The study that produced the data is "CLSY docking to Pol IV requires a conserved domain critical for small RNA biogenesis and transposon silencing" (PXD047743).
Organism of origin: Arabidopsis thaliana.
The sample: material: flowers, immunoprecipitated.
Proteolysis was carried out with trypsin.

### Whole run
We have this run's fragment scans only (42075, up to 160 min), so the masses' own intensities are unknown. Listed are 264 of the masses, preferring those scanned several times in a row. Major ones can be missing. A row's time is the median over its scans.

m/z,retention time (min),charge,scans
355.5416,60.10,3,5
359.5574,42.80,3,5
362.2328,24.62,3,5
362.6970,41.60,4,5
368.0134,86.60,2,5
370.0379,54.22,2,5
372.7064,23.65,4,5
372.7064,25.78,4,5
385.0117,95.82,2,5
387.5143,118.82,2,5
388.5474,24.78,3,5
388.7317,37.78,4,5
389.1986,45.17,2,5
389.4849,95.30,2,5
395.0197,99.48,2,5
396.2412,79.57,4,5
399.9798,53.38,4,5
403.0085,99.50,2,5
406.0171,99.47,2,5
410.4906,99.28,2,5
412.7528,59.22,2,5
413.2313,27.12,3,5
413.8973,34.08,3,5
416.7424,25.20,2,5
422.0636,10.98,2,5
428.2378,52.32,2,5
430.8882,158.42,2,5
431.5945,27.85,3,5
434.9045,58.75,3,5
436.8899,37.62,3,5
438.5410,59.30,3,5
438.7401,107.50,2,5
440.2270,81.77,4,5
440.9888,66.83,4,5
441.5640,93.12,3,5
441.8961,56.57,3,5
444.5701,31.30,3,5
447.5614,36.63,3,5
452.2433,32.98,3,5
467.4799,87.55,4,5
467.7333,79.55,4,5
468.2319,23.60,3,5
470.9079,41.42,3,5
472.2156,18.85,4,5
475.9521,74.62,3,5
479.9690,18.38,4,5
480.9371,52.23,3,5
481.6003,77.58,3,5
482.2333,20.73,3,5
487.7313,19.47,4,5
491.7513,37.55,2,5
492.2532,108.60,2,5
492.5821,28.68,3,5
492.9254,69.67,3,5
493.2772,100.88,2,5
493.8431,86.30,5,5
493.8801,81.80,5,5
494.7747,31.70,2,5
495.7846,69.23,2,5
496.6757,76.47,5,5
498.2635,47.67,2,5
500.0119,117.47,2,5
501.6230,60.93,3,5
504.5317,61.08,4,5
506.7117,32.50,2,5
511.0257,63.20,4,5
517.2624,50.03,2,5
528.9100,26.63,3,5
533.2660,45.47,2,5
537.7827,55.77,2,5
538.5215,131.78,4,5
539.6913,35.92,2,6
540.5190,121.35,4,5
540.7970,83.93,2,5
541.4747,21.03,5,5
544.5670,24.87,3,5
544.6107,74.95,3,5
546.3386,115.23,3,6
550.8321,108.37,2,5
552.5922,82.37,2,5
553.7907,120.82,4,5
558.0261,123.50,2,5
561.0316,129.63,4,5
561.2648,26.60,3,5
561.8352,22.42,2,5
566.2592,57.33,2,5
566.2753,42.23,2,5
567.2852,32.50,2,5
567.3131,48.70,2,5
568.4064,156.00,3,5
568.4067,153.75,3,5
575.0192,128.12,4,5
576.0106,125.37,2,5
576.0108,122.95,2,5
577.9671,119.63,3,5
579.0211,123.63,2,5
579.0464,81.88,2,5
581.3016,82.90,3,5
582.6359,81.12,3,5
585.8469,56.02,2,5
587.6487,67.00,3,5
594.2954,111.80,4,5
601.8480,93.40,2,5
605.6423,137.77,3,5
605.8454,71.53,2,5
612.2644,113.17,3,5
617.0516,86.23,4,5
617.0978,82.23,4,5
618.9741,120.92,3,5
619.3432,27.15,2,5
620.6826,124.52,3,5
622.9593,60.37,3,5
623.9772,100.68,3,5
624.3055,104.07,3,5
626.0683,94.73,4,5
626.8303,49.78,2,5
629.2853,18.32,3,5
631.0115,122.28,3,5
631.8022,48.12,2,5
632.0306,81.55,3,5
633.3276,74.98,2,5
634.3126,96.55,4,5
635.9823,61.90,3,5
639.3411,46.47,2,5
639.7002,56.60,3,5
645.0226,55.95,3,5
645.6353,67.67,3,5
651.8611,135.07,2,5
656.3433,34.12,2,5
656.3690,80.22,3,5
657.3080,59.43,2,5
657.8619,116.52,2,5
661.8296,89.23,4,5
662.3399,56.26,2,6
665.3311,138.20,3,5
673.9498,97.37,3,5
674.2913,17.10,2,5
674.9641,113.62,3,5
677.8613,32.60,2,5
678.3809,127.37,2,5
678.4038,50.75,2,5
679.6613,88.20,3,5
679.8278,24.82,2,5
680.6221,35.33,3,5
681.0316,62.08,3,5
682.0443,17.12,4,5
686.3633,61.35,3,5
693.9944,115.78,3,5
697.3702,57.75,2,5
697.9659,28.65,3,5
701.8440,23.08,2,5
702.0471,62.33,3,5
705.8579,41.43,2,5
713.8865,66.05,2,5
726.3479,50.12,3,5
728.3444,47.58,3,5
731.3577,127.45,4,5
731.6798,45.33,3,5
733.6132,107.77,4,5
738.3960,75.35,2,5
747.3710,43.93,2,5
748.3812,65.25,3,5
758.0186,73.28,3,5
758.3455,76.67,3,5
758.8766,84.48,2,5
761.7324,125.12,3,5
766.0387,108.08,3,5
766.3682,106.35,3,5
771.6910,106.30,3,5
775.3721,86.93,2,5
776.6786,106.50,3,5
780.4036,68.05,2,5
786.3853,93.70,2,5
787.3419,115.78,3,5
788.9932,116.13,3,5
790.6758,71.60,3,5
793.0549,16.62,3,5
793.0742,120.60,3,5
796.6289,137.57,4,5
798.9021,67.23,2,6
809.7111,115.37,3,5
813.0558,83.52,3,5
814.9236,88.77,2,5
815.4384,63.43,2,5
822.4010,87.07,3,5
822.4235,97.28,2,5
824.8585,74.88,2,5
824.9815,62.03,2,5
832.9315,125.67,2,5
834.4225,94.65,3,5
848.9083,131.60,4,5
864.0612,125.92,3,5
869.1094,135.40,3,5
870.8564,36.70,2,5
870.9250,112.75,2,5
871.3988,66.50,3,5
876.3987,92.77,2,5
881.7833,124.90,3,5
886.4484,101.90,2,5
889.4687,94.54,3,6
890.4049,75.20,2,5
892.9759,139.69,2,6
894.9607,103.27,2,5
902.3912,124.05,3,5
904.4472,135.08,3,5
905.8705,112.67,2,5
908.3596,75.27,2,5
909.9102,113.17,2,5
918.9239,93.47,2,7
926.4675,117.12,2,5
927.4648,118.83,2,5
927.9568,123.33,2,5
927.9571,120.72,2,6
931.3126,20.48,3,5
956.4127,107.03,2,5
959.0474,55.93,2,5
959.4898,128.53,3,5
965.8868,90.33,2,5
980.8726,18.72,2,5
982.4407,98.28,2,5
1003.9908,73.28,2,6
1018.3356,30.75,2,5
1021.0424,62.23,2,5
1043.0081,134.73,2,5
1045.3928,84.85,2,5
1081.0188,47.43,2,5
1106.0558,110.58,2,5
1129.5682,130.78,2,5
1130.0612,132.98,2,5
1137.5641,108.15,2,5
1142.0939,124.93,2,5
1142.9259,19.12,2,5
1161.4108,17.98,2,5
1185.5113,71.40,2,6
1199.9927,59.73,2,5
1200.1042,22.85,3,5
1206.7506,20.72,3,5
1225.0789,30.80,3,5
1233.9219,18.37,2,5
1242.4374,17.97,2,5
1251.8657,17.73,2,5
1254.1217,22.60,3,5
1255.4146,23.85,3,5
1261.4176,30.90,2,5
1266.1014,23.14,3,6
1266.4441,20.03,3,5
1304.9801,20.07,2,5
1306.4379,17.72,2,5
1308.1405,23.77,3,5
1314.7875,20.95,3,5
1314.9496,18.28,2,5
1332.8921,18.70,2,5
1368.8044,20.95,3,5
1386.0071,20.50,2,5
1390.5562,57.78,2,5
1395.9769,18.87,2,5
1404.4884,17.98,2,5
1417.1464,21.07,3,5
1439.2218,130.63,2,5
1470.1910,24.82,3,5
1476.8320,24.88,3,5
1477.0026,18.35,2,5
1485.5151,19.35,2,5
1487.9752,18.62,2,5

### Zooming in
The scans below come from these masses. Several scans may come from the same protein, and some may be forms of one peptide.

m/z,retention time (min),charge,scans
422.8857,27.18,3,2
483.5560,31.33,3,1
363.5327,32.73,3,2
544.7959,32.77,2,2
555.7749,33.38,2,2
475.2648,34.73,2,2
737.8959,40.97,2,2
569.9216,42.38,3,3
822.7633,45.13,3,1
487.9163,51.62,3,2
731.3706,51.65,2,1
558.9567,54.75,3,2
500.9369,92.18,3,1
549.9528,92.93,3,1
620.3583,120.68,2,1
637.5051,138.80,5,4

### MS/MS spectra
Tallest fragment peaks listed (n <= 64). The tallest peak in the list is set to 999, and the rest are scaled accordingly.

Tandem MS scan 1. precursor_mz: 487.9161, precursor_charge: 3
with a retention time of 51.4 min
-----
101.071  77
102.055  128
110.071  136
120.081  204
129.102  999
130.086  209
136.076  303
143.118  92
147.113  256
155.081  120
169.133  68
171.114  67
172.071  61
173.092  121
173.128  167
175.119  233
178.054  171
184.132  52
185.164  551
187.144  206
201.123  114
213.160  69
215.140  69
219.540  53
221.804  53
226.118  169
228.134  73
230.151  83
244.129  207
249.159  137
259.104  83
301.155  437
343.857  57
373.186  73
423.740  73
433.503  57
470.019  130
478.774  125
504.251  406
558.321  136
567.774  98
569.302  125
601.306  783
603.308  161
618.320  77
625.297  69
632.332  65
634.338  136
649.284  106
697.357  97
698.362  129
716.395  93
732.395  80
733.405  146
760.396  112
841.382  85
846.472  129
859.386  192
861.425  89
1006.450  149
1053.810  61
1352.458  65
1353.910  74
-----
Assignment: VIDKFEEPGGQSR
Probability: 0.99
From: SNF2 domain-containing protein CLASSY 1 (CLSY1, Q9M297)
Explained peaks:
-----
101.071  77 Q immonium
102.055  128 E immonium
110.071  136 unassigned
120.081  204 F immonium
129.102  999 unassigned
130.086  209 unassigned
136.076  303 unassigned
143.118  92 unassigned
147.113  256 unassigned
155.081  120 unassigned
169.133  68 unassigned
171.114  67 unassigned
172.071  61 unassigned
173.092  121 unassigned
173.128  167 unassigned
175.119  233 y_1
178.054  171 unassigned
184.132  52 unassigned
185.164  551 a_2
187.144  206 unassigned
201.123  114 unassigned
213.160  69 b_2
215.140  69 unassigned
219.540  53 unassigned
221.804  53 unassigned
226.118  169 unassigned
228.134  73 unassigned
230.151  83 unassigned
244.129  207 unassigned
249.159  137 unassigned
259.104  83 unassigned
301.155  437 y_6^2
343.857  57 unassigned
373.186  73 y_3-NH3
423.740  73 unassigned
433.503  57 unassigned
470.019  130 unassigned
478.774  125 unassigned
504.251  406 y_5
558.321  136 unassigned
567.774  98 y_10^2
569.302  125 unassigned
601.306  783 y_6
603.308  161 unassigned
618.320  77 unassigned
625.297  69 y_11^2
632.332  65 unassigned
634.338  136 unassigned
649.284  106 unassigned
697.357  97 unassigned
698.362  129 unassigned
716.395  93 unassigned
732.395  80 b_6
733.405  146 unassigned
760.396  112 unassigned
841.382  85 y_8-H2O
846.472  129 unassigned
859.386  192 y_8
861.425  89 b_7
1006.450  149 y_9
1053.810  61 unassigned
1352.458  65 unassigned
1353.910  74 unassigned
-----

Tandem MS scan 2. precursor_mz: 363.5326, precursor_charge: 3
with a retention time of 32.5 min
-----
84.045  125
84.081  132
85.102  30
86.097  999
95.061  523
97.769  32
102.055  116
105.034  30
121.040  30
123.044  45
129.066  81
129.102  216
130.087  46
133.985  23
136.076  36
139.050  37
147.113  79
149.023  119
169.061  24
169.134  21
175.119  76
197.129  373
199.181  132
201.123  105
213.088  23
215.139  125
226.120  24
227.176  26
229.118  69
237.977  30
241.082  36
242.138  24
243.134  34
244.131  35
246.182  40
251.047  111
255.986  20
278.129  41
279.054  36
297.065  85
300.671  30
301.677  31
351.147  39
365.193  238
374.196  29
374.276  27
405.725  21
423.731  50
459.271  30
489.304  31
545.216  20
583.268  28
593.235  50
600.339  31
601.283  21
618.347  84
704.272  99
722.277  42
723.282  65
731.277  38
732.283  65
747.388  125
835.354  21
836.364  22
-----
Assignment: EIVEEDKVK
Probability: 0.99
From: SNF2 domain-containing protein CLASSY 1 (CLSY1, Q9M297)
Explained peaks:
-----
84.045  125 E-H2O immonium
84.081  132 K-NH3 immonium
85.102  30 unassigned
86.097  999 L/I immonium
95.061  523 unassigned
97.769  32 unassigned
102.055  116 a_1
105.034  30 unassigned
121.040  30 unassigned
123.044  45 unassigned
129.066  81 unassigned
129.102  216 y_1-H2O
130.087  46 y_1-NH3
133.985  23 unassigned
136.076  36 unassigned
139.050  37 unassigned
147.113  79 y_1
149.023  119 unassigned
169.061  24 unassigned
169.134  21 unassigned
175.119  76 unassigned
197.129  373 unassigned
199.181  132 unassigned
201.123  105 unassigned
213.088  23 unassigned
215.139  125 a_2
226.120  24 unassigned
227.176  26 unassigned
229.118  69 unassigned
237.977  30 unassigned
241.082  36 unassigned
242.138  24 unassigned
243.134  34 b_2
244.131  35 unassigned
246.182  40 y_2
251.047  111 unassigned
255.986  20 unassigned
278.129  41 unassigned
279.054  36 unassigned
297.065  85 unassigned
300.671  30 y_5-H2O^2
301.677  31 unassigned
351.147  39 unassigned
365.193  238 y_6-H2O^2
374.196  29 y_6^2
374.276  27 y_3
405.725  21 unassigned
423.731  50 y_7^2
459.271  30 unassigned
489.304  31 y_4
545.216  20 unassigned
583.268  28 unassigned
593.235  50 unassigned
600.339  31 y_5-H2O
601.283  21 unassigned
618.347  84 y_5
704.272  99 unassigned
722.277  42 unassigned
723.282  65 unassigned
731.277  38 unassigned
732.283  65 unassigned
747.388  125 y_6
835.354  21 unassigned
836.364  22 unassigned
-----

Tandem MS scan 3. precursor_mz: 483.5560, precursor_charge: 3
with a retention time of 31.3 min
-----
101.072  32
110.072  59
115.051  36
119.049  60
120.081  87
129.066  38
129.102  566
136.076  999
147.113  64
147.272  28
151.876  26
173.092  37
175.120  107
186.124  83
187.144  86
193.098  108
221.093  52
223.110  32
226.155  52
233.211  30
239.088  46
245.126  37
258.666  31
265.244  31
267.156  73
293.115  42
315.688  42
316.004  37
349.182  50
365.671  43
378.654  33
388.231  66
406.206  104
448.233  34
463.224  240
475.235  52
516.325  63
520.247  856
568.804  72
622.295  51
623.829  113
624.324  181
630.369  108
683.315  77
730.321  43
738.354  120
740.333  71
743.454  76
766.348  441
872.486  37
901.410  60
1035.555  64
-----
Assignment: GRFSSSSGYGGGSSR
Probability: 0.99
From: Keratin, type I cytoskeletal 9 (KRT9, P35527, Homo sapiens) (or a close relative), a common contaminant
Explained peaks:
-----
101.072  32 unassigned
110.072  59 unassigned
115.051  36 int. GG
119.049  60 unassigned
120.081  87 F immonium
129.066  38 unassigned
129.102  566 unassigned
136.076  999 Y immonium
147.113  64 unassigned
147.272  28 unassigned
151.876  26 unassigned
173.092  37 unassigned
175.120  107 y_1
186.124  83 unassigned
187.144  86 unassigned
193.098  108 int. GY-CO
221.093  52 int. GY
223.110  32 y_5-H2O^2
226.155  52 unassigned
233.211  30 unassigned
239.088  46 unassigned
245.126  37 y_2-NH3
258.666  31 unassigned
265.244  31 unassigned
267.156  73 unassigned
293.115  42 unassigned
315.688  42 unassigned
316.004  37 unassigned
349.182  50 y_3
365.671  43 unassigned
378.654  33 unassigned
388.231  66 unassigned
406.206  104 y_4
448.233  34 b_4
463.224  240 y_5
475.235  52 unassigned
516.325  63 unassigned
520.247  856 y_6
568.804  72 unassigned
622.295  51 b_6
623.829  113 unassigned
624.324  181 unassigned
630.369  108 unassigned
683.315  77 y_7
730.321  43 unassigned
738.354  120 a_8
740.333  71 y_8
743.454  76 unassigned
766.348  441 b_8
872.486  37 unassigned
901.410  60 unassigned
1035.555  64 unassigned
-----

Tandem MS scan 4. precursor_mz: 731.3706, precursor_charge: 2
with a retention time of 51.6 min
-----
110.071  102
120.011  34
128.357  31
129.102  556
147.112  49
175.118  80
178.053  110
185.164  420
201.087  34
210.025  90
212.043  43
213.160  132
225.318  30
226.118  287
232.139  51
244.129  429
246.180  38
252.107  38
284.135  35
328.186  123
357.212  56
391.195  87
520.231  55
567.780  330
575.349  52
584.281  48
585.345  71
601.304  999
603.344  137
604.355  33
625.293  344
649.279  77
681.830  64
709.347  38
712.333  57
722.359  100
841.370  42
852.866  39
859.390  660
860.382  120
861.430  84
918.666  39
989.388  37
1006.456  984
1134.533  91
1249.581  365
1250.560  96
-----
The same neutral mass as scan 1, at another charge and at about the same time. Recurring here: that scan's b_2, b_7, y_1, y_6, y_8, y_9, y_10^2 and y_11^2.
Assignment: VIDKFEEPGGQSR
Probability: 0.99
From: SNF2 domain-containing protein CLASSY 1 (CLSY1, Q9M297)
Explained peaks:
-----
110.071  102 unassigned
120.011  34 unassigned
128.357  31 unassigned
129.102  556 unassigned
147.112  49 unassigned
175.118  80 y_1
178.053  110 unassigned
185.164  420 a_2
201.087  34 unassigned
210.025  90 unassigned
212.043  43 unassigned
213.160  132 b_2
225.318  30 unassigned
226.118  287 unassigned
232.139  51 unassigned
244.129  429 int. DK
246.180  38 unassigned
252.107  38 unassigned
284.135  35 unassigned
328.186  123 b_3
357.212  56 int. IDK
391.195  87 int. DKF
520.231  55 unassigned
567.780  330 y_10^2
575.349  52 unassigned
584.281  48 y_6-NH3
585.345  71 b_5-H2O
601.304  999 y_6
603.344  137 b_5
604.355  33 unassigned
625.293  344 y_11^2
649.279  77 unassigned
681.830  64 y_12^2
709.347  38 unassigned
712.333  57 y_7-H2O
722.359  100 parent-H2O^2
841.370  42 y_8-H2O
852.866  39 unassigned
859.390  660 y_8
860.382  120 unassigned
861.430  84 b_7
918.666  39 unassigned
989.388  37 unassigned
1006.456  984 y_9
1134.533  91 unassigned
1249.581  365 y_11
1250.560  96 unassigned
-----

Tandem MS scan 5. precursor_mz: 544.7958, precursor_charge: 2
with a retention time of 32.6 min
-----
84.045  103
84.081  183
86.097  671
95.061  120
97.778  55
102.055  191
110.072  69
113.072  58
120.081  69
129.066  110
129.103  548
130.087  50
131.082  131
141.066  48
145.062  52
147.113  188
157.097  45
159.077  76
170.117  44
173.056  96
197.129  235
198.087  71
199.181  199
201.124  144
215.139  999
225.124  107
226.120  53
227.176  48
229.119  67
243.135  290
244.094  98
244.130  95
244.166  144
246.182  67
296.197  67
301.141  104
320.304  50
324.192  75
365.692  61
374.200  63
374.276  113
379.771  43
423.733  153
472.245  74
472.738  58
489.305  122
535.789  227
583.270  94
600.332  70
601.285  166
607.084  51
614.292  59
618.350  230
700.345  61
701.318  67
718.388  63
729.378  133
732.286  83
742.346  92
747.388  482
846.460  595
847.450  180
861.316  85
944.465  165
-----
The same neutral mass as scan 2, at another charge and at about the same time. Shared peaks include that scan's y_1, y_2, y_3, y_4, y_5, y_6, y_6^2 and y_7^2.
Assignment: EIVEEDKVK
Probability: 0.99
From: SNF2 domain-containing protein CLASSY 1 (CLSY1, Q9M297)
Explained peaks:
-----
84.045  103 E-H2O immonium
84.081  183 K-NH3 immonium
86.097  671 L/I immonium
95.061  120 unassigned
97.778  55 unassigned
102.055  191 a_1
110.072  69 unassigned
113.072  58 unassigned
120.081  69 unassigned
129.066  110 unassigned
129.103  548 y_1-H2O
130.087  50 y_1-NH3
131.082  131 unassigned
141.066  48 unassigned
145.062  52 unassigned
147.113  188 y_1
157.097  45 unassigned
159.077  76 unassigned
170.117  44 unassigned
173.056  96 unassigned
197.129  235 unassigned
198.087  71 unassigned
199.181  199 unassigned
201.124  144 int. VE-CO
215.139  999 a_2
225.124  107 b_2-H2O
226.120  53 unassigned
227.176  48 unassigned
229.119  67 int. VE
243.135  290 b_2
244.094  98 unassigned
244.130  95 int. DK
244.166  144 unassigned
246.182  67 y_2
296.197  67 unassigned
301.141  104 unassigned
320.304  50 unassigned
324.192  75 b_3-H2O
365.692  61 unassigned
374.200  63 y_6^2
374.276  113 y_3
379.771  43 unassigned
423.733  153 y_7^2
472.245  74 int. EDKV
472.738  58 unassigned
489.305  122 y_4
535.789  227 parent-H2O^2
583.270  94 unassigned
600.332  70 y_5-H2O
601.285  166 unassigned
607.084  51 unassigned
614.292  59 unassigned
618.350  230 y_5
700.345  61 unassigned
701.318  67 unassigned
718.388  63 unassigned
729.378  133 y_6-H2O
732.286  83 unassigned
742.346  92 unassigned
747.388  482 y_6
846.460  595 y_7
847.450  180 unassigned
861.316  85 unassigned
944.465  165 unassigned
-----

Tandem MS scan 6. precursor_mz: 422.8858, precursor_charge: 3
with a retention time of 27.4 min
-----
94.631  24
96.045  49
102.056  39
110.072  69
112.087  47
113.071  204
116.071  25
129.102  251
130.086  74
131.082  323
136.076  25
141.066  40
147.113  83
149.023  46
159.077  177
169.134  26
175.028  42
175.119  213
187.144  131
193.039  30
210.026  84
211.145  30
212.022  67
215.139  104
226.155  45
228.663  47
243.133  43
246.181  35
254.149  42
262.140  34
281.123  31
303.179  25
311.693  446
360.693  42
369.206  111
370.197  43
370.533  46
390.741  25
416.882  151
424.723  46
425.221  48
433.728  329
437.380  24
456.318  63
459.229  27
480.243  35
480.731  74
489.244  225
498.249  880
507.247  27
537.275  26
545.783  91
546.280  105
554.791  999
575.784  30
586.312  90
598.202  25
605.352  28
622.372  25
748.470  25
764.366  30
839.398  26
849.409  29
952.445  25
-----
Assignment: GTLEEDKYRR
Probability: 0.99
From: SNF2 domain-containing protein CLASSY 1 (CLSY1, Q9M297) (or a close relative)
Explained peaks:
-----
94.631  24 unassigned
96.045  49 unassigned
102.056  39 E immonium
110.072  69 unassigned
112.087  47 R-NH3 immonium
113.071  204 unassigned
116.071  25 unassigned
129.102  251 unassigned
130.086  74 unassigned
131.082  323 a_2
136.076  25 Y immonium
141.066  40 b_2-H2O
147.113  83 unassigned
149.023  46 unassigned
159.077  177 b_2
169.134  26 unassigned
175.028  42 unassigned
175.119  213 y_1
187.144  131 int. TL-CO
193.039  30 unassigned
210.026  84 unassigned
211.145  30 unassigned
212.022  67 unassigned
215.139  104 int. TL
226.155  45 unassigned
228.663  47 unassigned
243.133  43 int. LE
246.181  35 unassigned
254.149  42 b_3-H2O
262.140  34 unassigned
281.123  31 unassigned
303.179  25 y_4-NH3^2
311.693  446 y_4^2
360.693  42 y_5-NH3^2
369.206  111 y_5^2
370.197  43 y_8^3
370.533  46 y_8^3 isotope
390.741  25 unassigned
416.882  151 parent-H2O^3
424.723  46 y_6-H2O^2
425.221  48 y_6-H2O^2 isotope
433.728  329 y_6^2
437.380  24 unassigned
456.318  63 unassigned
459.229  27 unassigned
480.243  35 unassigned
480.731  74 unassigned
489.244  225 y_7-H2O^2
498.249  880 y_7^2
507.247  27 unassigned
537.275  26 unassigned
545.783  91 y_8-H2O^2
546.280  105 y_8-NH3^2
554.791  999 y_8^2
575.784  30 unassigned
586.312  90 unassigned
598.202  25 unassigned
605.352  28 y_4-NH3
622.372  25 y_4
748.470  25 unassigned
764.366  30 unassigned
839.398  26 unassigned
849.409  29 unassigned
952.445  25 unassigned
-----

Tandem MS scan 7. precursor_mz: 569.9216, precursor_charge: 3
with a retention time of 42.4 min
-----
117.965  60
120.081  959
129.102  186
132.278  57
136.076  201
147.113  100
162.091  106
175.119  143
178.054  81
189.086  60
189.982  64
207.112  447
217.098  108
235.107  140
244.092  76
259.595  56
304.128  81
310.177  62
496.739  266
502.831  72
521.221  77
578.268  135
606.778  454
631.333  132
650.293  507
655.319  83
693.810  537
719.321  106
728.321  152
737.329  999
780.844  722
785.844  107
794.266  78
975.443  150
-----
Assignment: FSSSSGYGGGSSRVC(cam)GR
Probability: 0.99
From: Keratin, type I cytoskeletal 9 (KRT9, P35527, Homo sapiens) (or a close relative), a common contaminant
Explained peaks:
-----
117.965  60 unassigned
120.081  959 F immonium
129.102  186 unassigned
132.278  57 unassigned
136.076  201 Y immonium
147.113  100 unassigned
162.091  106 unassigned
175.119  143 y_1
178.054  81 unassigned
189.086  60 unassigned
189.982  64 unassigned
207.112  447 a_2
217.098  108 b_2-H2O
235.107  140 b_2
244.092  76 unassigned
259.595  56 unassigned
304.128  81 b_3-H2O
310.177  62 unassigned
496.739  266 y_10^2
502.831  72 unassigned
521.221  77 unassigned
578.268  135 y_11^2
606.778  454 y_12^2
631.333  132 unassigned
650.293  507 y_13^2
655.319  83 unassigned
693.810  537 y_14^2
719.321  106 unassigned
728.321  152 y_15-H2O^2
737.329  999 y_15^2
780.844  722 y_16^2
785.844  107 unassigned
794.266  78 unassigned
975.443  150 y_10-NH3
-----

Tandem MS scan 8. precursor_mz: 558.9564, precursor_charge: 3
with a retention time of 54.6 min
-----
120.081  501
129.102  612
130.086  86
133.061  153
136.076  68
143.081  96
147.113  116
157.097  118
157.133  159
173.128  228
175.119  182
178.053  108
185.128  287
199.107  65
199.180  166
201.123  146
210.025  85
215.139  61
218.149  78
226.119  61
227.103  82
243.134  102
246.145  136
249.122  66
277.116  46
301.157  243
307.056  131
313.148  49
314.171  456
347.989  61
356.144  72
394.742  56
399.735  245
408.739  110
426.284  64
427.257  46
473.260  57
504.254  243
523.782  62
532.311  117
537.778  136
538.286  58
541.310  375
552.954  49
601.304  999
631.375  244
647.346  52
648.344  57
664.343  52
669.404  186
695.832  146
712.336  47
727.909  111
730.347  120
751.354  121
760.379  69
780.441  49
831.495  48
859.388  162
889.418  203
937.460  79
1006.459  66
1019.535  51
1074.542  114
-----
Compared with scan 4, the neutral mass is about 213.12 Da heavier. Recurring here: scan 4's y_1, y_6, y_8 and y_9. Shifted by that mass: scan 4's b_2 to 426.28 (b_4 here), b_3 to 541.31 (b_5 here), b_7 to 1074.54 (b_9 here).
Assignment: GRVIDKFEEPGGQSR
Probability: 0.99
From: SNF2 domain-containing protein CLASSY 1 (CLSY1, Q9M297)
Explained peaks:
-----
120.081  501 F immonium
129.102  612 unassigned
130.086  86 unassigned
133.061  153 unassigned
136.076  68 unassigned
143.081  96 unassigned
147.113  116 unassigned
157.097  118 unassigned
157.133  159 unassigned
173.128  228 unassigned
175.119  182 y_1
178.053  108 unassigned
185.128  287 unassigned
199.107  65 int. EP-CO
199.180  166 unassigned
201.123  146 unassigned
210.025  85 unassigned
215.139  61 unassigned
218.149  78 unassigned
226.119  61 unassigned
227.103  82 int. EP
243.134  102 unassigned
246.145  136 unassigned
249.122  66 int. FE-CO
277.116  46 int. FE
301.157  243 y_6^2
307.056  131 unassigned
313.148  49 unassigned
314.171  456 unassigned
347.989  61 unassigned
356.144  72 int. EEP
394.742  56 unassigned
399.735  245 b_7-H2O^2
408.739  110 b_7^2
426.284  64 b_4
427.257  46 unassigned
473.260  57 b_8^2
504.254  243 y_5
523.782  62 unassigned
532.311  117 unassigned
537.778  136 b_9^2
538.286  58 unassigned
541.310  375 b_5
552.954  49 parent-H2O^3
601.304  999 y_6
631.375  244 unassigned
647.346  52 unassigned
648.344  57 unassigned
664.343  52 unassigned
669.404  186 b_6
695.832  146 unassigned
712.336  47 y_7-H2O
727.909  111 unassigned
730.347  120 y_7
751.354  121 unassigned
760.379  69 unassigned
780.441  49 unassigned
831.495  48 unassigned
859.388  162 y_8
889.418  203 unassigned
937.460  79 unassigned
1006.459  66 y_9
1019.535  51 unassigned
1074.542  114 b_9
-----

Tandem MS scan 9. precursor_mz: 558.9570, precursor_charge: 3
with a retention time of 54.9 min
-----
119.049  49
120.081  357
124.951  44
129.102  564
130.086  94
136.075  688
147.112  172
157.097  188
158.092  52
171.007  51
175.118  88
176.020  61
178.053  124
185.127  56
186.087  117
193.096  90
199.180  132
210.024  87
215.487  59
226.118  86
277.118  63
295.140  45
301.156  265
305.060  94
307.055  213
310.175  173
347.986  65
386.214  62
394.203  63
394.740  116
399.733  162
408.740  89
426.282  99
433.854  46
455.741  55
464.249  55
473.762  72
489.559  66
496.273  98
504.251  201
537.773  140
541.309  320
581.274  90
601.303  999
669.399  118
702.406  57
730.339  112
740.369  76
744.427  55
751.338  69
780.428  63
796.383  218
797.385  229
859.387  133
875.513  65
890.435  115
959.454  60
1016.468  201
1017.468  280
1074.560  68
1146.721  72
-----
The same precursor as scan 8 and at about the same time. Recurring here: scan 8's b_9, b_9^2, y_1, y_5, y_6, y_6^2, y_7 and y_8.
Assignment: GRVIDKFEEPGGQSR
Probability: 0.99
From: SNF2 domain-containing protein CLASSY 1 (CLSY1, Q9M297)
Explained peaks:
-----
119.049  49 unassigned
120.081  357 F immonium
124.951  44 unassigned
129.102  564 unassigned
130.086  94 unassigned
136.075  688 unassigned
147.112  172 unassigned
157.097  188 unassigned
158.092  52 y_1-NH3
171.007  51 unassigned
175.118  88 y_1
176.020  61 unassigned
178.053  124 unassigned
185.127  56 unassigned
186.087  117 unassigned
193.096  90 unassigned
199.180  132 unassigned
210.024  87 unassigned
215.487  59 unassigned
226.118  86 unassigned
277.118  63 unassigned
295.140  45 unassigned
301.156  265 y_6^2
305.060  94 unassigned
307.055  213 unassigned
310.175  173 unassigned
347.986  65 unassigned
386.214  62 unassigned
394.203  63 unassigned
394.740  116 unassigned
399.733  162 b_7-H2O^2
408.740  89 b_7^2
426.282  99 b_4
433.854  46 unassigned
455.741  55 unassigned
464.249  55 b_8-H2O^2
473.762  72 unassigned
489.559  66 unassigned
496.273  98 unassigned
504.251  201 y_5
537.773  140 b_9^2
541.309  320 b_5
581.274  90 unassigned
601.303  999 y_6
669.399  118 b_6
702.406  57 unassigned
730.339  112 y_7
740.369  76 unassigned
744.427  55 unassigned
751.338  69 unassigned
780.428  63 unassigned
796.383  218 unassigned
797.385  229 unassigned
859.387  133 y_8
875.513  65 unassigned
890.435  115 unassigned
959.454  60 unassigned
1016.468  201 unassigned
1017.468  280 unassigned
1074.560  68 b_9
1146.721  72 unassigned
-----

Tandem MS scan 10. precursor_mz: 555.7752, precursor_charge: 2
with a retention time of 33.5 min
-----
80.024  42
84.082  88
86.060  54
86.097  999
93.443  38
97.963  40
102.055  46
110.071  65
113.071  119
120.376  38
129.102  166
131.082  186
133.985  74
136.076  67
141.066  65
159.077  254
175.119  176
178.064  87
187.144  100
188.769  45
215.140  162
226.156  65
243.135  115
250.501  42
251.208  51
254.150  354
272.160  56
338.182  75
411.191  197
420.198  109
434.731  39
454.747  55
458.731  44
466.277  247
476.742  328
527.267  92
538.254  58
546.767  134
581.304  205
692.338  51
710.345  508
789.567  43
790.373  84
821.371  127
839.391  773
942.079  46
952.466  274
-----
Compared with scan 6, the neutral mass is about 156.10 Da lighter. Shared peaks include that scan's b_2 and y_1. Moved by the same mass, divided by the ion's charge: scan 6's y_4 to 466.28 (y_3 here), y_7^2 to 420.20 (y_6^2 here), y_8^2 to 476.74 (y_7^2 here).
Assignment: GTLEEDKYR
Probability: 0.99
From: SNF2 domain-containing protein CLASSY 1 (CLSY1, Q9M297) (or a close relative)
Explained peaks:
-----
80.024  42 unassigned
84.082  88 K-NH3 immonium
86.060  54 unassigned
86.097  999 L/I immonium
93.443  38 unassigned
97.963  40 unassigned
102.055  46 E immonium
110.071  65 unassigned
113.071  119 unassigned
120.376  38 unassigned
129.102  166 unassigned
131.082  186 a_2
133.985  74 unassigned
136.076  67 Y immonium
141.066  65 b_2-H2O
159.077  254 b_2
175.119  176 y_1
178.064  87 unassigned
187.144  100 int. TL-CO
188.769  45 unassigned
215.140  162 int. TL
226.156  65 unassigned
243.135  115 int. LE
250.501  42 unassigned
251.208  51 unassigned
254.150  354 b_3-H2O
272.160  56 b_3
338.182  75 y_2
411.191  197 y_6-H2O^2
420.198  109 y_6^2
434.731  39 unassigned
454.747  55 unassigned
458.731  44 unassigned
466.277  247 y_3
476.742  328 y_7^2
527.267  92 y_8^2
538.254  58 unassigned
546.767  134 parent-H2O^2
581.304  205 y_4
692.338  51 y_5-H2O
710.345  508 y_5
789.567  43 unassigned
790.373  84 unassigned
821.371  127 y_6-H2O
839.391  773 y_6
942.079  46 unassigned
952.466  274 y_7
-----

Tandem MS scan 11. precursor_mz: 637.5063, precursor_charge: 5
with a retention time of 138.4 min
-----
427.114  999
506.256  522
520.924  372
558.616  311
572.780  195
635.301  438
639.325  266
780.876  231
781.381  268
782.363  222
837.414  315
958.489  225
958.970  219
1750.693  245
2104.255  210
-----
Assignment: M(ox)RLEKEIETYHNLLEGGQEDFESSGAGK
Probability: 0.30
Next best: MRLEKEIETYH(ox)NLLEGGQEDFESSGAGK - 0.05; another sequence or form - 0.65
The fragments leave the site open.
From: Keratin, type I cytoskeletal 9 (KRT9, P35527, Homo sapiens) (or a close relative), a common contaminant, if the peptide is right
Explained peaks under the best match:
-----
427.114  999 unassigned
506.256  522 y_6
520.924  372 b_12^3
558.616  311 b_13^3
572.780  195 unassigned
635.301  438 y_7
639.325  266 b_15^3
780.876  231 b_12^2
781.381  268 b_12^2 isotope
782.363  222 y_8
837.414  315 b_13^2
958.489  225 b_15^2
958.970  219 unassigned
1750.693  245 unassigned
2104.255  210 unassigned
-----

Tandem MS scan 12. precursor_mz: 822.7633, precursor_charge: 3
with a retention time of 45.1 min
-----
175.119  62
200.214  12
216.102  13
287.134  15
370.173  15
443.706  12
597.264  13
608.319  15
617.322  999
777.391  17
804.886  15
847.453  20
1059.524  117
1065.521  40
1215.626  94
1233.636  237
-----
Assignment: no reliable match

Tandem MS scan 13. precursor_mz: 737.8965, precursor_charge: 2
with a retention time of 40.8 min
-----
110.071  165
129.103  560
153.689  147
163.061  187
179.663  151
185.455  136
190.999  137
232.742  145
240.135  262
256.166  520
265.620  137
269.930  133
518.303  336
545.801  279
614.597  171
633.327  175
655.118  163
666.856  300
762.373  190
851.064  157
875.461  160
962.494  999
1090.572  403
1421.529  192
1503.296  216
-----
Assignment: AALEKSLEDTKNR
Probability: 0.99
From: Keratin, type I cytoskeletal 9 (KRT9, P35527, Homo sapiens) (or a close relative), a common contaminant
Explained peaks:
-----
110.071  165 unassigned
129.103  560 unassigned
153.689  147 unassigned
163.061  187 unassigned
179.663  151 unassigned
185.455  136 unassigned
190.999  137 unassigned
232.742  145 unassigned
240.135  262 unassigned
256.166  520 b_3
265.620  137 unassigned
269.930  133 unassigned
518.303  336 y_4
545.801  279 y_9^2
614.597  171 unassigned
633.327  175 y_5
655.118  163 unassigned
666.856  300 y_11^2
762.373  190 y_6
851.064  157 unassigned
875.461  160 y_7
962.494  999 y_8
1090.572  403 y_9
1421.529  192 unassigned
1503.296  216 unassigned
-----

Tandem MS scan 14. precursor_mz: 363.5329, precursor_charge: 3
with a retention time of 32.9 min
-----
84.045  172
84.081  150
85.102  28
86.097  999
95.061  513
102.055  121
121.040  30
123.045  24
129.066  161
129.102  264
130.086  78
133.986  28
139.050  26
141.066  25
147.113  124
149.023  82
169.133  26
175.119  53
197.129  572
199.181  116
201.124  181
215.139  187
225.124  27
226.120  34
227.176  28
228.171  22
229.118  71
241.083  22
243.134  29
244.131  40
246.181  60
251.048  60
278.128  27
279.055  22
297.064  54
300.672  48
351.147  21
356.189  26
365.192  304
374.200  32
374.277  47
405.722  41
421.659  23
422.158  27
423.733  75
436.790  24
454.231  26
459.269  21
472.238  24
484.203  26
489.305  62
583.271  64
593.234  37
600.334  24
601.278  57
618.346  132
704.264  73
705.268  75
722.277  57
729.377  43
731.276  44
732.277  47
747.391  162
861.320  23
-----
Same neutral mass as scan 5, in a different charge state and at about the same time. Shared peaks include that scan's y_1, y_2, y_3, y_4, y_5, y_6, y_6^2 and y_7^2.
Assignment: EIVEEDKVK
Probability: 0.99
From: SNF2 domain-containing protein CLASSY 1 (CLSY1, Q9M297)
Explained peaks:
-----
84.045  172 E-H2O immonium
84.081  150 K-NH3 immonium
85.102  28 unassigned
86.097  999 L/I immonium
95.061  513 unassigned
102.055  121 a_1
121.040  30 unassigned
123.045  24 unassigned
129.066  161 unassigned
129.102  264 y_1-H2O
130.086  78 y_1-NH3
133.986  28 unassigned
139.050  26 unassigned
141.066  25 unassigned
147.113  124 y_1
149.023  82 unassigned
169.133  26 unassigned
175.119  53 unassigned
197.129  572 unassigned
199.181  116 unassigned
201.124  181 int. VE-CO
215.139  187 a_2
225.124  27 b_2-H2O
226.120  34 unassigned
227.176  28 unassigned
228.171  22 y_2-H2O
229.118  71 int. VE
241.083  22 unassigned
243.134  29 b_2
244.131  40 int. DK
246.181  60 y_2
251.048  60 unassigned
278.128  27 unassigned
279.055  22 unassigned
297.064  54 unassigned
300.672  48 y_5-H2O^2
351.147  21 unassigned
356.189  26 unassigned
365.192  304 y_6-H2O^2
374.200  32 y_6^2
374.277  47 y_3
405.722  41 unassigned
421.659  23 unassigned
422.158  27 unassigned
423.733  75 y_7^2
436.790  24 unassigned
454.231  26 unassigned
459.269  21 unassigned
472.238  24 int. EDKV
484.203  26 unassigned
489.305  62 y_4
583.271  64 unassigned
593.234  37 unassigned
600.334  24 y_5-H2O
601.278  57 unassigned
618.346  132 y_5
704.264  73 unassigned
705.268  75 unassigned
722.277  57 unassigned
729.377  43 y_6-H2O
731.276  44 unassigned
732.277  47 unassigned
747.391  162 y_6
861.320  23 unassigned
-----

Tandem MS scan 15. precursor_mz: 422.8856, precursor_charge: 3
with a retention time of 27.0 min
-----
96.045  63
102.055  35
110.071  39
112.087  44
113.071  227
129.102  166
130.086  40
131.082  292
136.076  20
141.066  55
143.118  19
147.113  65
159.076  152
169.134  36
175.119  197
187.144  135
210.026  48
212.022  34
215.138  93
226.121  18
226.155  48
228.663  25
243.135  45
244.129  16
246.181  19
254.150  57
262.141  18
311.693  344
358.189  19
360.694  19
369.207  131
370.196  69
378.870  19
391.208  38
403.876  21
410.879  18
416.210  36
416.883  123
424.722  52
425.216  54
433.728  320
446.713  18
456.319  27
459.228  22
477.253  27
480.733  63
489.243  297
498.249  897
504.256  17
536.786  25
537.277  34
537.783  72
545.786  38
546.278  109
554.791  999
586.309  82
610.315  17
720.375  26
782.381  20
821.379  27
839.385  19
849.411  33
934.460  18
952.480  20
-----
The same precursor as scan 6 and at about the same time. The peaks in common include that scan's b_2, y_1, y_4^2, y_5^2, y_6^2, y_7^2, y_8^2 and y_8^3.
Assignment: GTLEEDKYRR
Probability: 0.99
From: SNF2 domain-containing protein CLASSY 1 (CLSY1, Q9M297) (or a close relative)
Explained peaks:
-----
96.045  63 unassigned
102.055  35 E immonium
110.071  39 unassigned
112.087  44 R-NH3 immonium
113.071  227 unassigned
129.102  166 unassigned
130.086  40 unassigned
131.082  292 a_2
136.076  20 Y immonium
141.066  55 b_2-H2O
143.118  19 unassigned
147.113  65 unassigned
159.076  152 b_2
169.134  36 unassigned
175.119  197 y_1
187.144  135 int. TL-CO
210.026  48 unassigned
212.022  34 unassigned
215.138  93 int. TL
226.121  18 unassigned
226.155  48 unassigned
228.663  25 unassigned
243.135  45 int. LE
244.129  16 int. DK
246.181  19 unassigned
254.150  57 b_3-H2O
262.141  18 unassigned
311.693  344 y_4^2
358.189  19 unassigned
360.694  19 y_5-NH3^2
369.207  131 y_5^2
370.196  69 y_8^3
378.870  19 unassigned
391.208  38 unassigned
403.876  21 y_9^3
410.879  18 unassigned
416.210  36 unassigned
416.883  123 parent-H2O^3
424.722  52 y_6-H2O^2
425.216  54 y_6-NH3^2
433.728  320 y_6^2
446.713  18 unassigned
456.319  27 unassigned
459.228  22 unassigned
477.253  27 y_3-NH3
480.733  63 unassigned
489.243  297 y_7-H2O^2
498.249  897 y_7^2
504.256  17 unassigned
536.786  25 unassigned
537.277  34 unassigned
537.783  72 unassigned
545.786  38 y_8-H2O^2
546.278  109 y_8-NH3^2
554.791  999 y_8^2
586.309  82 unassigned
610.315  17 unassigned
720.375  26 y_5-NH3
782.381  20 unassigned
821.379  27 unassigned
839.385  19 unassigned
849.411  33 unassigned
934.460  18 unassigned
952.480  20 unassigned
-----

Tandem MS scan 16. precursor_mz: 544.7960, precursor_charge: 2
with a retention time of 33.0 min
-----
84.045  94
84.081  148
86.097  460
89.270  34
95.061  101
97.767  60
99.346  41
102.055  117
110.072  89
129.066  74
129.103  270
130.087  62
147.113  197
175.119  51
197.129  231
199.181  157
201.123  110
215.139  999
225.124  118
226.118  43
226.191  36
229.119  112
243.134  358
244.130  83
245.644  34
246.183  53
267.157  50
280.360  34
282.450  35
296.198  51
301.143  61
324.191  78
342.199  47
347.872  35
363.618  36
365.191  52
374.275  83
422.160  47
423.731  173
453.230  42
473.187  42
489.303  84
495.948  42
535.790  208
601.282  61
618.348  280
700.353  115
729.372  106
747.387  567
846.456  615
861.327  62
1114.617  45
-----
Same precursor as scan 5 and at about the same time. Recurring here: that scan's y_1, y_2, y_3, y_4, y_5, y_6, y_7 and y_7^2.
Assignment: EIVEEDKVK
Probability: 0.99
From: SNF2 domain-containing protein CLASSY 1 (CLSY1, Q9M297)
Explained peaks:
-----
84.045  94 E-H2O immonium
84.081  148 K-NH3 immonium
86.097  460 L/I immonium
89.270  34 unassigned
95.061  101 unassigned
97.767  60 unassigned
99.346  41 unassigned
102.055  117 a_1
110.072  89 unassigned
129.066  74 unassigned
129.103  270 y_1-H2O
130.087  62 y_1-NH3
147.113  197 y_1
175.119  51 unassigned
197.129  231 unassigned
199.181  157 unassigned
201.123  110 int. VE-CO
215.139  999 a_2
225.124  118 b_2-H2O
226.118  43 unassigned
226.191  36 unassigned
229.119  112 int. VE
243.134  358 b_2
244.130  83 int. DK
245.644  34 unassigned
246.183  53 y_2
267.157  50 unassigned
280.360  34 unassigned
282.450  35 unassigned
296.198  51 unassigned
301.143  61 unassigned
324.191  78 b_3-H2O
342.199  47 b_3
347.872  35 unassigned
363.618  36 unassigned
365.191  52 y_6-H2O^2
374.275  83 y_3
422.160  47 unassigned
423.731  173 y_7^2
453.230  42 b_4-H2O
473.187  42 int. VEED
489.303  84 y_4
495.948  42 unassigned
535.790  208 parent-H2O^2
601.282  61 unassigned
618.348  280 y_5
700.353  115 unassigned
729.372  106 y_6-H2O
747.387  567 y_6
846.456  615 y_7
861.327  62 unassigned
1114.617  45 unassigned
-----

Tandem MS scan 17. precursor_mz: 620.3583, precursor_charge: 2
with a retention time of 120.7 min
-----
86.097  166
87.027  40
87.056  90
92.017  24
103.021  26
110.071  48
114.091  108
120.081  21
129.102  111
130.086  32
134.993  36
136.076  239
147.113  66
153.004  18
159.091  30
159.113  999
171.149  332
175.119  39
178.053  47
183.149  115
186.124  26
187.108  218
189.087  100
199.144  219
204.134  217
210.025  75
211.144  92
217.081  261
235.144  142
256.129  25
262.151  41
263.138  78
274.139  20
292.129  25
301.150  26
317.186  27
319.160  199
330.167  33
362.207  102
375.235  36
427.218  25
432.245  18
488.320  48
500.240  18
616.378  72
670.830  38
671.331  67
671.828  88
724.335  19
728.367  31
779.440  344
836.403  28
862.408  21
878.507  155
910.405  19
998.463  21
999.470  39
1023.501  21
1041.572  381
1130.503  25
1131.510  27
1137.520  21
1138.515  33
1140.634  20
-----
Assignment: VVYVYQLLSR
Probability: 0.99
From: SNF2 domain-containing protein CLASSY 1 (CLSY1, Q9M297) (or a close relative)
Explained peaks:
-----
86.097  166 L/I immonium
87.027  40 unassigned
87.056  90 unassigned
92.017  24 unassigned
103.021  26 unassigned
110.071  48 unassigned
114.091  108 unassigned
120.081  21 unassigned
129.102  111 unassigned
130.086  32 unassigned
134.993  36 unassigned
136.076  239 Y immonium
147.113  66 unassigned
153.004  18 unassigned
159.091  30 unassigned
159.113  999 unassigned
171.149  332 a_2
175.119  39 y_1
178.053  47 unassigned
183.149  115 unassigned
186.124  26 unassigned
187.108  218 unassigned
189.087  100 unassigned
199.144  219 b_2
204.134  217 unassigned
210.025  75 unassigned
211.144  92 unassigned
217.081  261 unassigned
235.144  142 unassigned
256.129  25 unassigned
262.151  41 y_2
263.138  78 unassigned
274.139  20 unassigned
292.129  25 unassigned
301.150  26 unassigned
317.186  27 unassigned
319.160  199 unassigned
330.167  33 unassigned
362.207  102 b_3
375.235  36 y_3
427.218  25 unassigned
432.245  18 unassigned
488.320  48 y_4
500.240  18 unassigned
616.378  72 y_5
670.830  38 unassigned
671.331  67 unassigned
671.828  88 unassigned
724.335  19 unassigned
728.367  31 unassigned
779.440  344 y_6
836.403  28 unassigned
862.408  21 unassigned
878.507  155 y_7
910.405  19 unassigned
998.463  21 unassigned
999.470  39 unassigned
1023.501  21 unassigned
1041.572  381 y_8
1130.503  25 unassigned
1131.510  27 unassigned
1137.520  21 unassigned
1138.515  33 unassigned
1140.634  20 y_9
-----

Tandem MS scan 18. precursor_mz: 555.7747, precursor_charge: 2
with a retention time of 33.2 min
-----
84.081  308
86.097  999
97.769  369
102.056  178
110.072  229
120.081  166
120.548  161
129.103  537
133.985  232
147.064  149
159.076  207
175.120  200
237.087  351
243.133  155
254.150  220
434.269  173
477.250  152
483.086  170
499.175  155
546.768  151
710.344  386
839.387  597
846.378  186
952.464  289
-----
The same precursor as scan 10 and at about the same time. Recurring here: scan 10's b_2, y_1, y_5, y_6 and y_7.
Assignment: GTLEEDKYR
Probability: 0.99
From: SNF2 domain-containing protein CLASSY 1 (CLSY1, Q9M297) (or a close relative)
Explained peaks:
-----
84.081  308 K-NH3 immonium
86.097  999 L/I immonium
97.769  369 unassigned
102.056  178 E immonium
110.072  229 unassigned
120.081  166 unassigned
120.548  161 unassigned
129.103  537 unassigned
133.985  232 unassigned
147.064  149 unassigned
159.076  207 b_2
175.120  200 y_1
237.087  351 unassigned
243.133  155 int. LE
254.150  220 b_3-H2O
434.269  173 unassigned
477.250  152 unassigned
483.086  170 unassigned
499.175  155 unassigned
546.768  151 parent-H2O^2
710.344  386 y_5
839.387  597 y_6
846.378  186 unassigned
952.464  289 y_7
-----

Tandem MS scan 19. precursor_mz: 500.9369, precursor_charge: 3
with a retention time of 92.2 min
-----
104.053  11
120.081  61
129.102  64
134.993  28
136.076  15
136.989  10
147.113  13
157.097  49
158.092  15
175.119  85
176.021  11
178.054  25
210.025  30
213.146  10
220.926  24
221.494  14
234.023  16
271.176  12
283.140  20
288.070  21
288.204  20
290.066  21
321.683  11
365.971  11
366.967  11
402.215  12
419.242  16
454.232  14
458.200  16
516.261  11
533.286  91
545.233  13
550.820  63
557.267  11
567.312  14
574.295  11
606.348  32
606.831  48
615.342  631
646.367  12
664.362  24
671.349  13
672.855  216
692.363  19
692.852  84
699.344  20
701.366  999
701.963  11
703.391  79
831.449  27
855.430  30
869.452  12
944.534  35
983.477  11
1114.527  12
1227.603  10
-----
Assignment: VGDERLQGLNMLR
Probability: 0.99
From: SNF2 domain-containing protein CLASSY 1 (CLSY1, Q9M297)
Explained peaks:
-----
104.053  11 M immonium
120.081  61 unassigned
129.102  64 a_2
134.993  28 unassigned
136.076  15 unassigned
136.989  10 unassigned
147.113  13 unassigned
157.097  49 b_2
158.092  15 y_1-NH3
175.119  85 y_1
176.021  11 unassigned
178.054  25 unassigned
210.025  30 unassigned
213.146  10 unassigned
220.926  24 unassigned
221.494  14 unassigned
234.023  16 unassigned
271.176  12 y_2-NH3
283.140  20 unassigned
288.070  21 unassigned
288.204  20 y_2
290.066  21 unassigned
321.683  11 unassigned
365.971  11 unassigned
366.967  11 unassigned
402.215  12 y_3-NH3
419.242  16 y_3
454.232  14 unassigned
458.200  16 int. GDER
516.261  11 y_4-NH3
533.286  91 y_4
545.233  13 unassigned
550.820  63 y_9^2
557.267  11 b_5
567.312  14 unassigned
574.295  11 unassigned
606.348  32 unassigned
606.831  48 y_10-NH3^2
615.342  631 y_10^2
646.367  12 y_5
664.362  24 unassigned
671.349  13 unassigned
672.855  216 y_11^2
692.363  19 y_12-H2O^2
692.852  84 y_12-NH3^2
699.344  20 unassigned
701.366  999 y_12^2
701.963  11 unassigned
703.391  79 y_6
831.449  27 y_7
855.430  30 b_8
869.452  12 unassigned
944.534  35 y_8
983.477  11 unassigned
1114.527  12 unassigned
1227.603  10 unassigned
-----

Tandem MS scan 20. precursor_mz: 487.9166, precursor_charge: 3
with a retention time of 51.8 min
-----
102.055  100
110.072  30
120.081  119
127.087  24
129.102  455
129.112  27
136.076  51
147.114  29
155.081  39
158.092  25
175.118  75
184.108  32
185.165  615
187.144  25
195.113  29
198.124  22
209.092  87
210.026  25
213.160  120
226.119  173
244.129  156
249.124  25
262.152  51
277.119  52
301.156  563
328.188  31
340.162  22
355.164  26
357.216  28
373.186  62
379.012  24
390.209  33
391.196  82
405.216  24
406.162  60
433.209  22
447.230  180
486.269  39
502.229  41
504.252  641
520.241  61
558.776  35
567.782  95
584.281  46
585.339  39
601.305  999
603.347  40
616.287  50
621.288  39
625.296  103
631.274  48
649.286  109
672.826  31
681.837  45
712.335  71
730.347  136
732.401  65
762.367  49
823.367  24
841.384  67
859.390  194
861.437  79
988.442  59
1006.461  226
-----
Same neutral mass as scan 4, at another charge and at about the same time. The peaks in common include that scan's b_7, y_1, y_6, y_8, y_9, y_10^2, y_11^2 and y_12^2.
Assignment: VIDKFEEPGGQSR
Probability: 0.99
From: SNF2 domain-containing protein CLASSY 1 (CLSY1, Q9M297)
Explained peaks:
-----
102.055  100 E immonium
110.072  30 unassigned
120.081  119 F immonium
127.087  24 int. PG-CO
129.102  455 unassigned
129.112  27 R immonium
136.076  51 unassigned
147.114  29 unassigned
155.081  39 int. PG
158.092  25 y_1-NH3
175.118  75 y_1
184.108  32 unassigned
185.165  615 a_2
187.144  25 unassigned
195.113  29 unassigned
198.124  22 unassigned
209.092  87 unassigned
210.026  25 unassigned
213.160  120 b_2
226.119  173 unassigned
244.129  156 int. DK
249.124  25 int. FE-CO
262.152  51 y_2
277.119  52 int. FE
301.156  563 y_6^2
328.188  31 b_3
340.162  22 int. PGGQ
355.164  26 unassigned
357.216  28 int. IDK
373.186  62 y_3-NH3
379.012  24 unassigned
390.209  33 y_3
391.196  82 int. DKF
405.216  24 int. KFE
406.162  60 int. FEE
433.209  22 unassigned
447.230  180 y_4
486.269  39 unassigned
502.229  41 unassigned
504.252  641 y_5
520.241  61 int. DKFE
558.776  35 y_10-H2O^2
567.782  95 y_10^2
584.281  46 y_6-NH3
585.339  39 b_5-H2O
601.305  999 y_6
603.347  40 b_5
616.287  50 y_11-H2O^2
621.288  39 unassigned
625.296  103 y_11^2
631.274  48 unassigned
649.286  109 unassigned
672.826  31 y_12-H2O^2
681.837  45 y_12^2
712.335  71 y_7-H2O
730.347  136 y_7
732.401  65 b_6
762.367  49 unassigned
823.367  24 unassigned
841.384  67 y_8-H2O
859.390  194 y_8
861.437  79 b_7
988.442  59 y_9-H2O
1006.461  226 y_9
-----

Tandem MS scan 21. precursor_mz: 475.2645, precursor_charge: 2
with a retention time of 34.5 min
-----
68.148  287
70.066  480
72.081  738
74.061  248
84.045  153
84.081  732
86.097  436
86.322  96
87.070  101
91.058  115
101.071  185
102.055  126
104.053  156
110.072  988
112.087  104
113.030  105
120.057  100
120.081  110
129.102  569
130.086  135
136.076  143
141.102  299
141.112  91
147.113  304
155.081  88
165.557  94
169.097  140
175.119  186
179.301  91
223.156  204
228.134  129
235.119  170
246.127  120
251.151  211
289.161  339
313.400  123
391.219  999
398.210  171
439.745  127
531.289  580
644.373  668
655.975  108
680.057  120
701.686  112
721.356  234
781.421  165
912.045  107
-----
Assignment: APHLLENR
Probability: 0.99
From: SNF2 domain-containing protein CLASSY 1 (CLSY1, Q9M297) (or a close relative)
Explained peaks:
-----
68.148  287 unassigned
70.066  480 P immonium
72.081  738 unassigned
74.061  248 unassigned
84.045  153 E-H2O immonium
84.081  732 unassigned
86.097  436 L/I immonium
86.322  96 unassigned
87.070  101 unassigned
91.058  115 unassigned
101.071  185 unassigned
102.055  126 E immonium
104.053  156 unassigned
110.072  988 H immonium
112.087  104 R-NH3 immonium
113.030  105 unassigned
120.057  100 unassigned
120.081  110 unassigned
129.102  569 unassigned
130.086  135 unassigned
136.076  143 unassigned
141.102  299 a_2
141.112  91 unassigned
147.113  304 unassigned
155.081  88 unassigned
165.557  94 unassigned
169.097  140 b_2
175.119  186 y_1
179.301  91 unassigned
223.156  204 int. HL-CO
228.134  129 unassigned
235.119  170 int. PH
246.127  120 unassigned
251.151  211 int. HL
289.161  339 y_2
313.400  123 unassigned
391.219  999 y_6^2
398.210  171 unassigned
439.745  127 y_7^2
531.289  580 y_4
644.373  668 y_5
655.975  108 unassigned
680.057  120 unassigned
701.686  112 unassigned
721.356  234 unassigned
781.421  165 unassigned
912.045  107 unassigned
-----

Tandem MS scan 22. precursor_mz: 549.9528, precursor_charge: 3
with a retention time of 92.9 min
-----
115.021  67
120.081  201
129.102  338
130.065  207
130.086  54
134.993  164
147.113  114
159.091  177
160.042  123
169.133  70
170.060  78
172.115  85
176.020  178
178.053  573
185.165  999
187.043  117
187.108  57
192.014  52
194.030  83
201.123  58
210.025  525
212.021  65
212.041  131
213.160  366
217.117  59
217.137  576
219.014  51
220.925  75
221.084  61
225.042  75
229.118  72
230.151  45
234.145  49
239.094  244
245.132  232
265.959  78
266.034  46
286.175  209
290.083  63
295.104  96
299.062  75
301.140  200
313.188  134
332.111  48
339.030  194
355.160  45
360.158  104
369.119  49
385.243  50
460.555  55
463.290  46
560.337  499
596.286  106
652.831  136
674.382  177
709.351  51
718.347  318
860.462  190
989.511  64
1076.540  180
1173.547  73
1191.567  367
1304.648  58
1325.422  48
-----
Assignment: VIMLDSEWNPSKTK
Probability: 0.99
From: SNF2 domain-containing protein CLASSY 1 (CLSY1, Q9M297) (or a close relative)
Explained peaks:
-----
115.021  67 unassigned
120.081  201 unassigned
129.102  338 y_1-H2O
130.065  207 unassigned
130.086  54 y_1-NH3
134.993  164 unassigned
147.113  114 y_1
159.091  177 W immonium
160.042  123 unassigned
169.133  70 unassigned
170.060  78 unassigned
172.115  85 unassigned
176.020  178 unassigned
178.053  573 unassigned
185.165  999 a_2
187.043  117 unassigned
187.108  57 unassigned
192.014  52 unassigned
194.030  83 unassigned
201.123  58 unassigned
210.025  525 unassigned
212.021  65 unassigned
212.041  131 unassigned
213.160  366 b_2
217.117  59 unassigned
217.137  576 unassigned
219.014  51 unassigned
220.925  75 unassigned
221.084  61 unassigned
225.042  75 unassigned
229.118  72 unassigned
230.151  45 y_2-H2O
234.145  49 unassigned
239.094  244 unassigned
245.132  232 unassigned
265.959  78 unassigned
266.034  46 unassigned
286.175  209 unassigned
290.083  63 unassigned
295.104  96 unassigned
299.062  75 unassigned
301.140  200 unassigned
313.188  134 int. PSK
332.111  48 int. DSE
339.030  194 unassigned
355.160  45 unassigned
360.158  104 int. MLD
369.119  49 unassigned
385.243  50 unassigned
460.555  55 unassigned
463.290  46 y_4
560.337  499 y_5
596.286  106 y_10^2
652.831  136 y_11^2
674.382  177 y_6
709.351  51 y_12-H2O^2
718.347  318 y_12^2
860.462  190 y_7
989.511  64 y_8
1076.540  180 y_9
1173.547  73 y_10-H2O
1191.567  367 y_10
1304.648  58 y_11
1325.422  48 unassigned
-----

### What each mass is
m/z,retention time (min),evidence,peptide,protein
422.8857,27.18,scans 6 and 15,GTLEEDKYRR,CLSY1 (or a close relative)
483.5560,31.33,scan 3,GRFSSSSGYGGGSSR,"KRT9 of Homo sapiens (or a close relative), a contaminant"
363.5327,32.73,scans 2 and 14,EIVEEDKVK,CLSY1
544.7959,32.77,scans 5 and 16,EIVEEDKVK,CLSY1
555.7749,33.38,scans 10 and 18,GTLEEDKYR,CLSY1 (or a close relative)
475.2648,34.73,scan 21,APHLLENR,CLSY1 (or a close relative)
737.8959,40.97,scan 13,AALEKSLEDTKNR,"KRT9 of Homo sapiens (or a close relative), a contaminant"
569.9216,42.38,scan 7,FSSSSGYGGGSSRVC(cam)GR,"KRT9 of Homo sapiens (or a close relative), a contaminant"
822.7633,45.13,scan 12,unknown,-
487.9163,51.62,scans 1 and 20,VIDKFEEPGGQSR,CLSY1
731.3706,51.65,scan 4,VIDKFEEPGGQSR,CLSY1
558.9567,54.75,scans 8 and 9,GRVIDKFEEPGGQSR,CLSY1
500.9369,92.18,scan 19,VGDERLQGLNMLR,CLSY1
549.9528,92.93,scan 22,VIMLDSEWNPSKTK,CLSY1 (or a close relative)
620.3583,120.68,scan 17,VVYVYQLLSR,CLSY1 (or a close relative)
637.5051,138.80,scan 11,M(ox)RLEKEIETYHNLLEGGQEDFESSGAGK (only a guess),"KRT9 of Homo sapiens (or a close relative), a contaminant, if the peptide is right"

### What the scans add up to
- Scans 1, 2, 4, 5, 6, 8, 9, 10, 14, 15, 16, 17, 18, 19, 20, 21 and 22: 9 peptides of SNF2 domain-containing protein CLASSY 1 (CLSY1, Q9M297). These scans cover residues 920-927, 944-956, 1117-1131, 1152-1165, 1179-1198 and 1233-1241 of its 1256 residues. 5 of the peptides could also come from a close relative.
- Scans 3, 7 and 13: 3 peptides of Keratin, type I cytoskeletal 9 (KRT9, P35527, Homo sapiens), a common contaminant. These scans cover residues 45-63 and 392-404 of its 623 residues. Scan 11 may belong here too.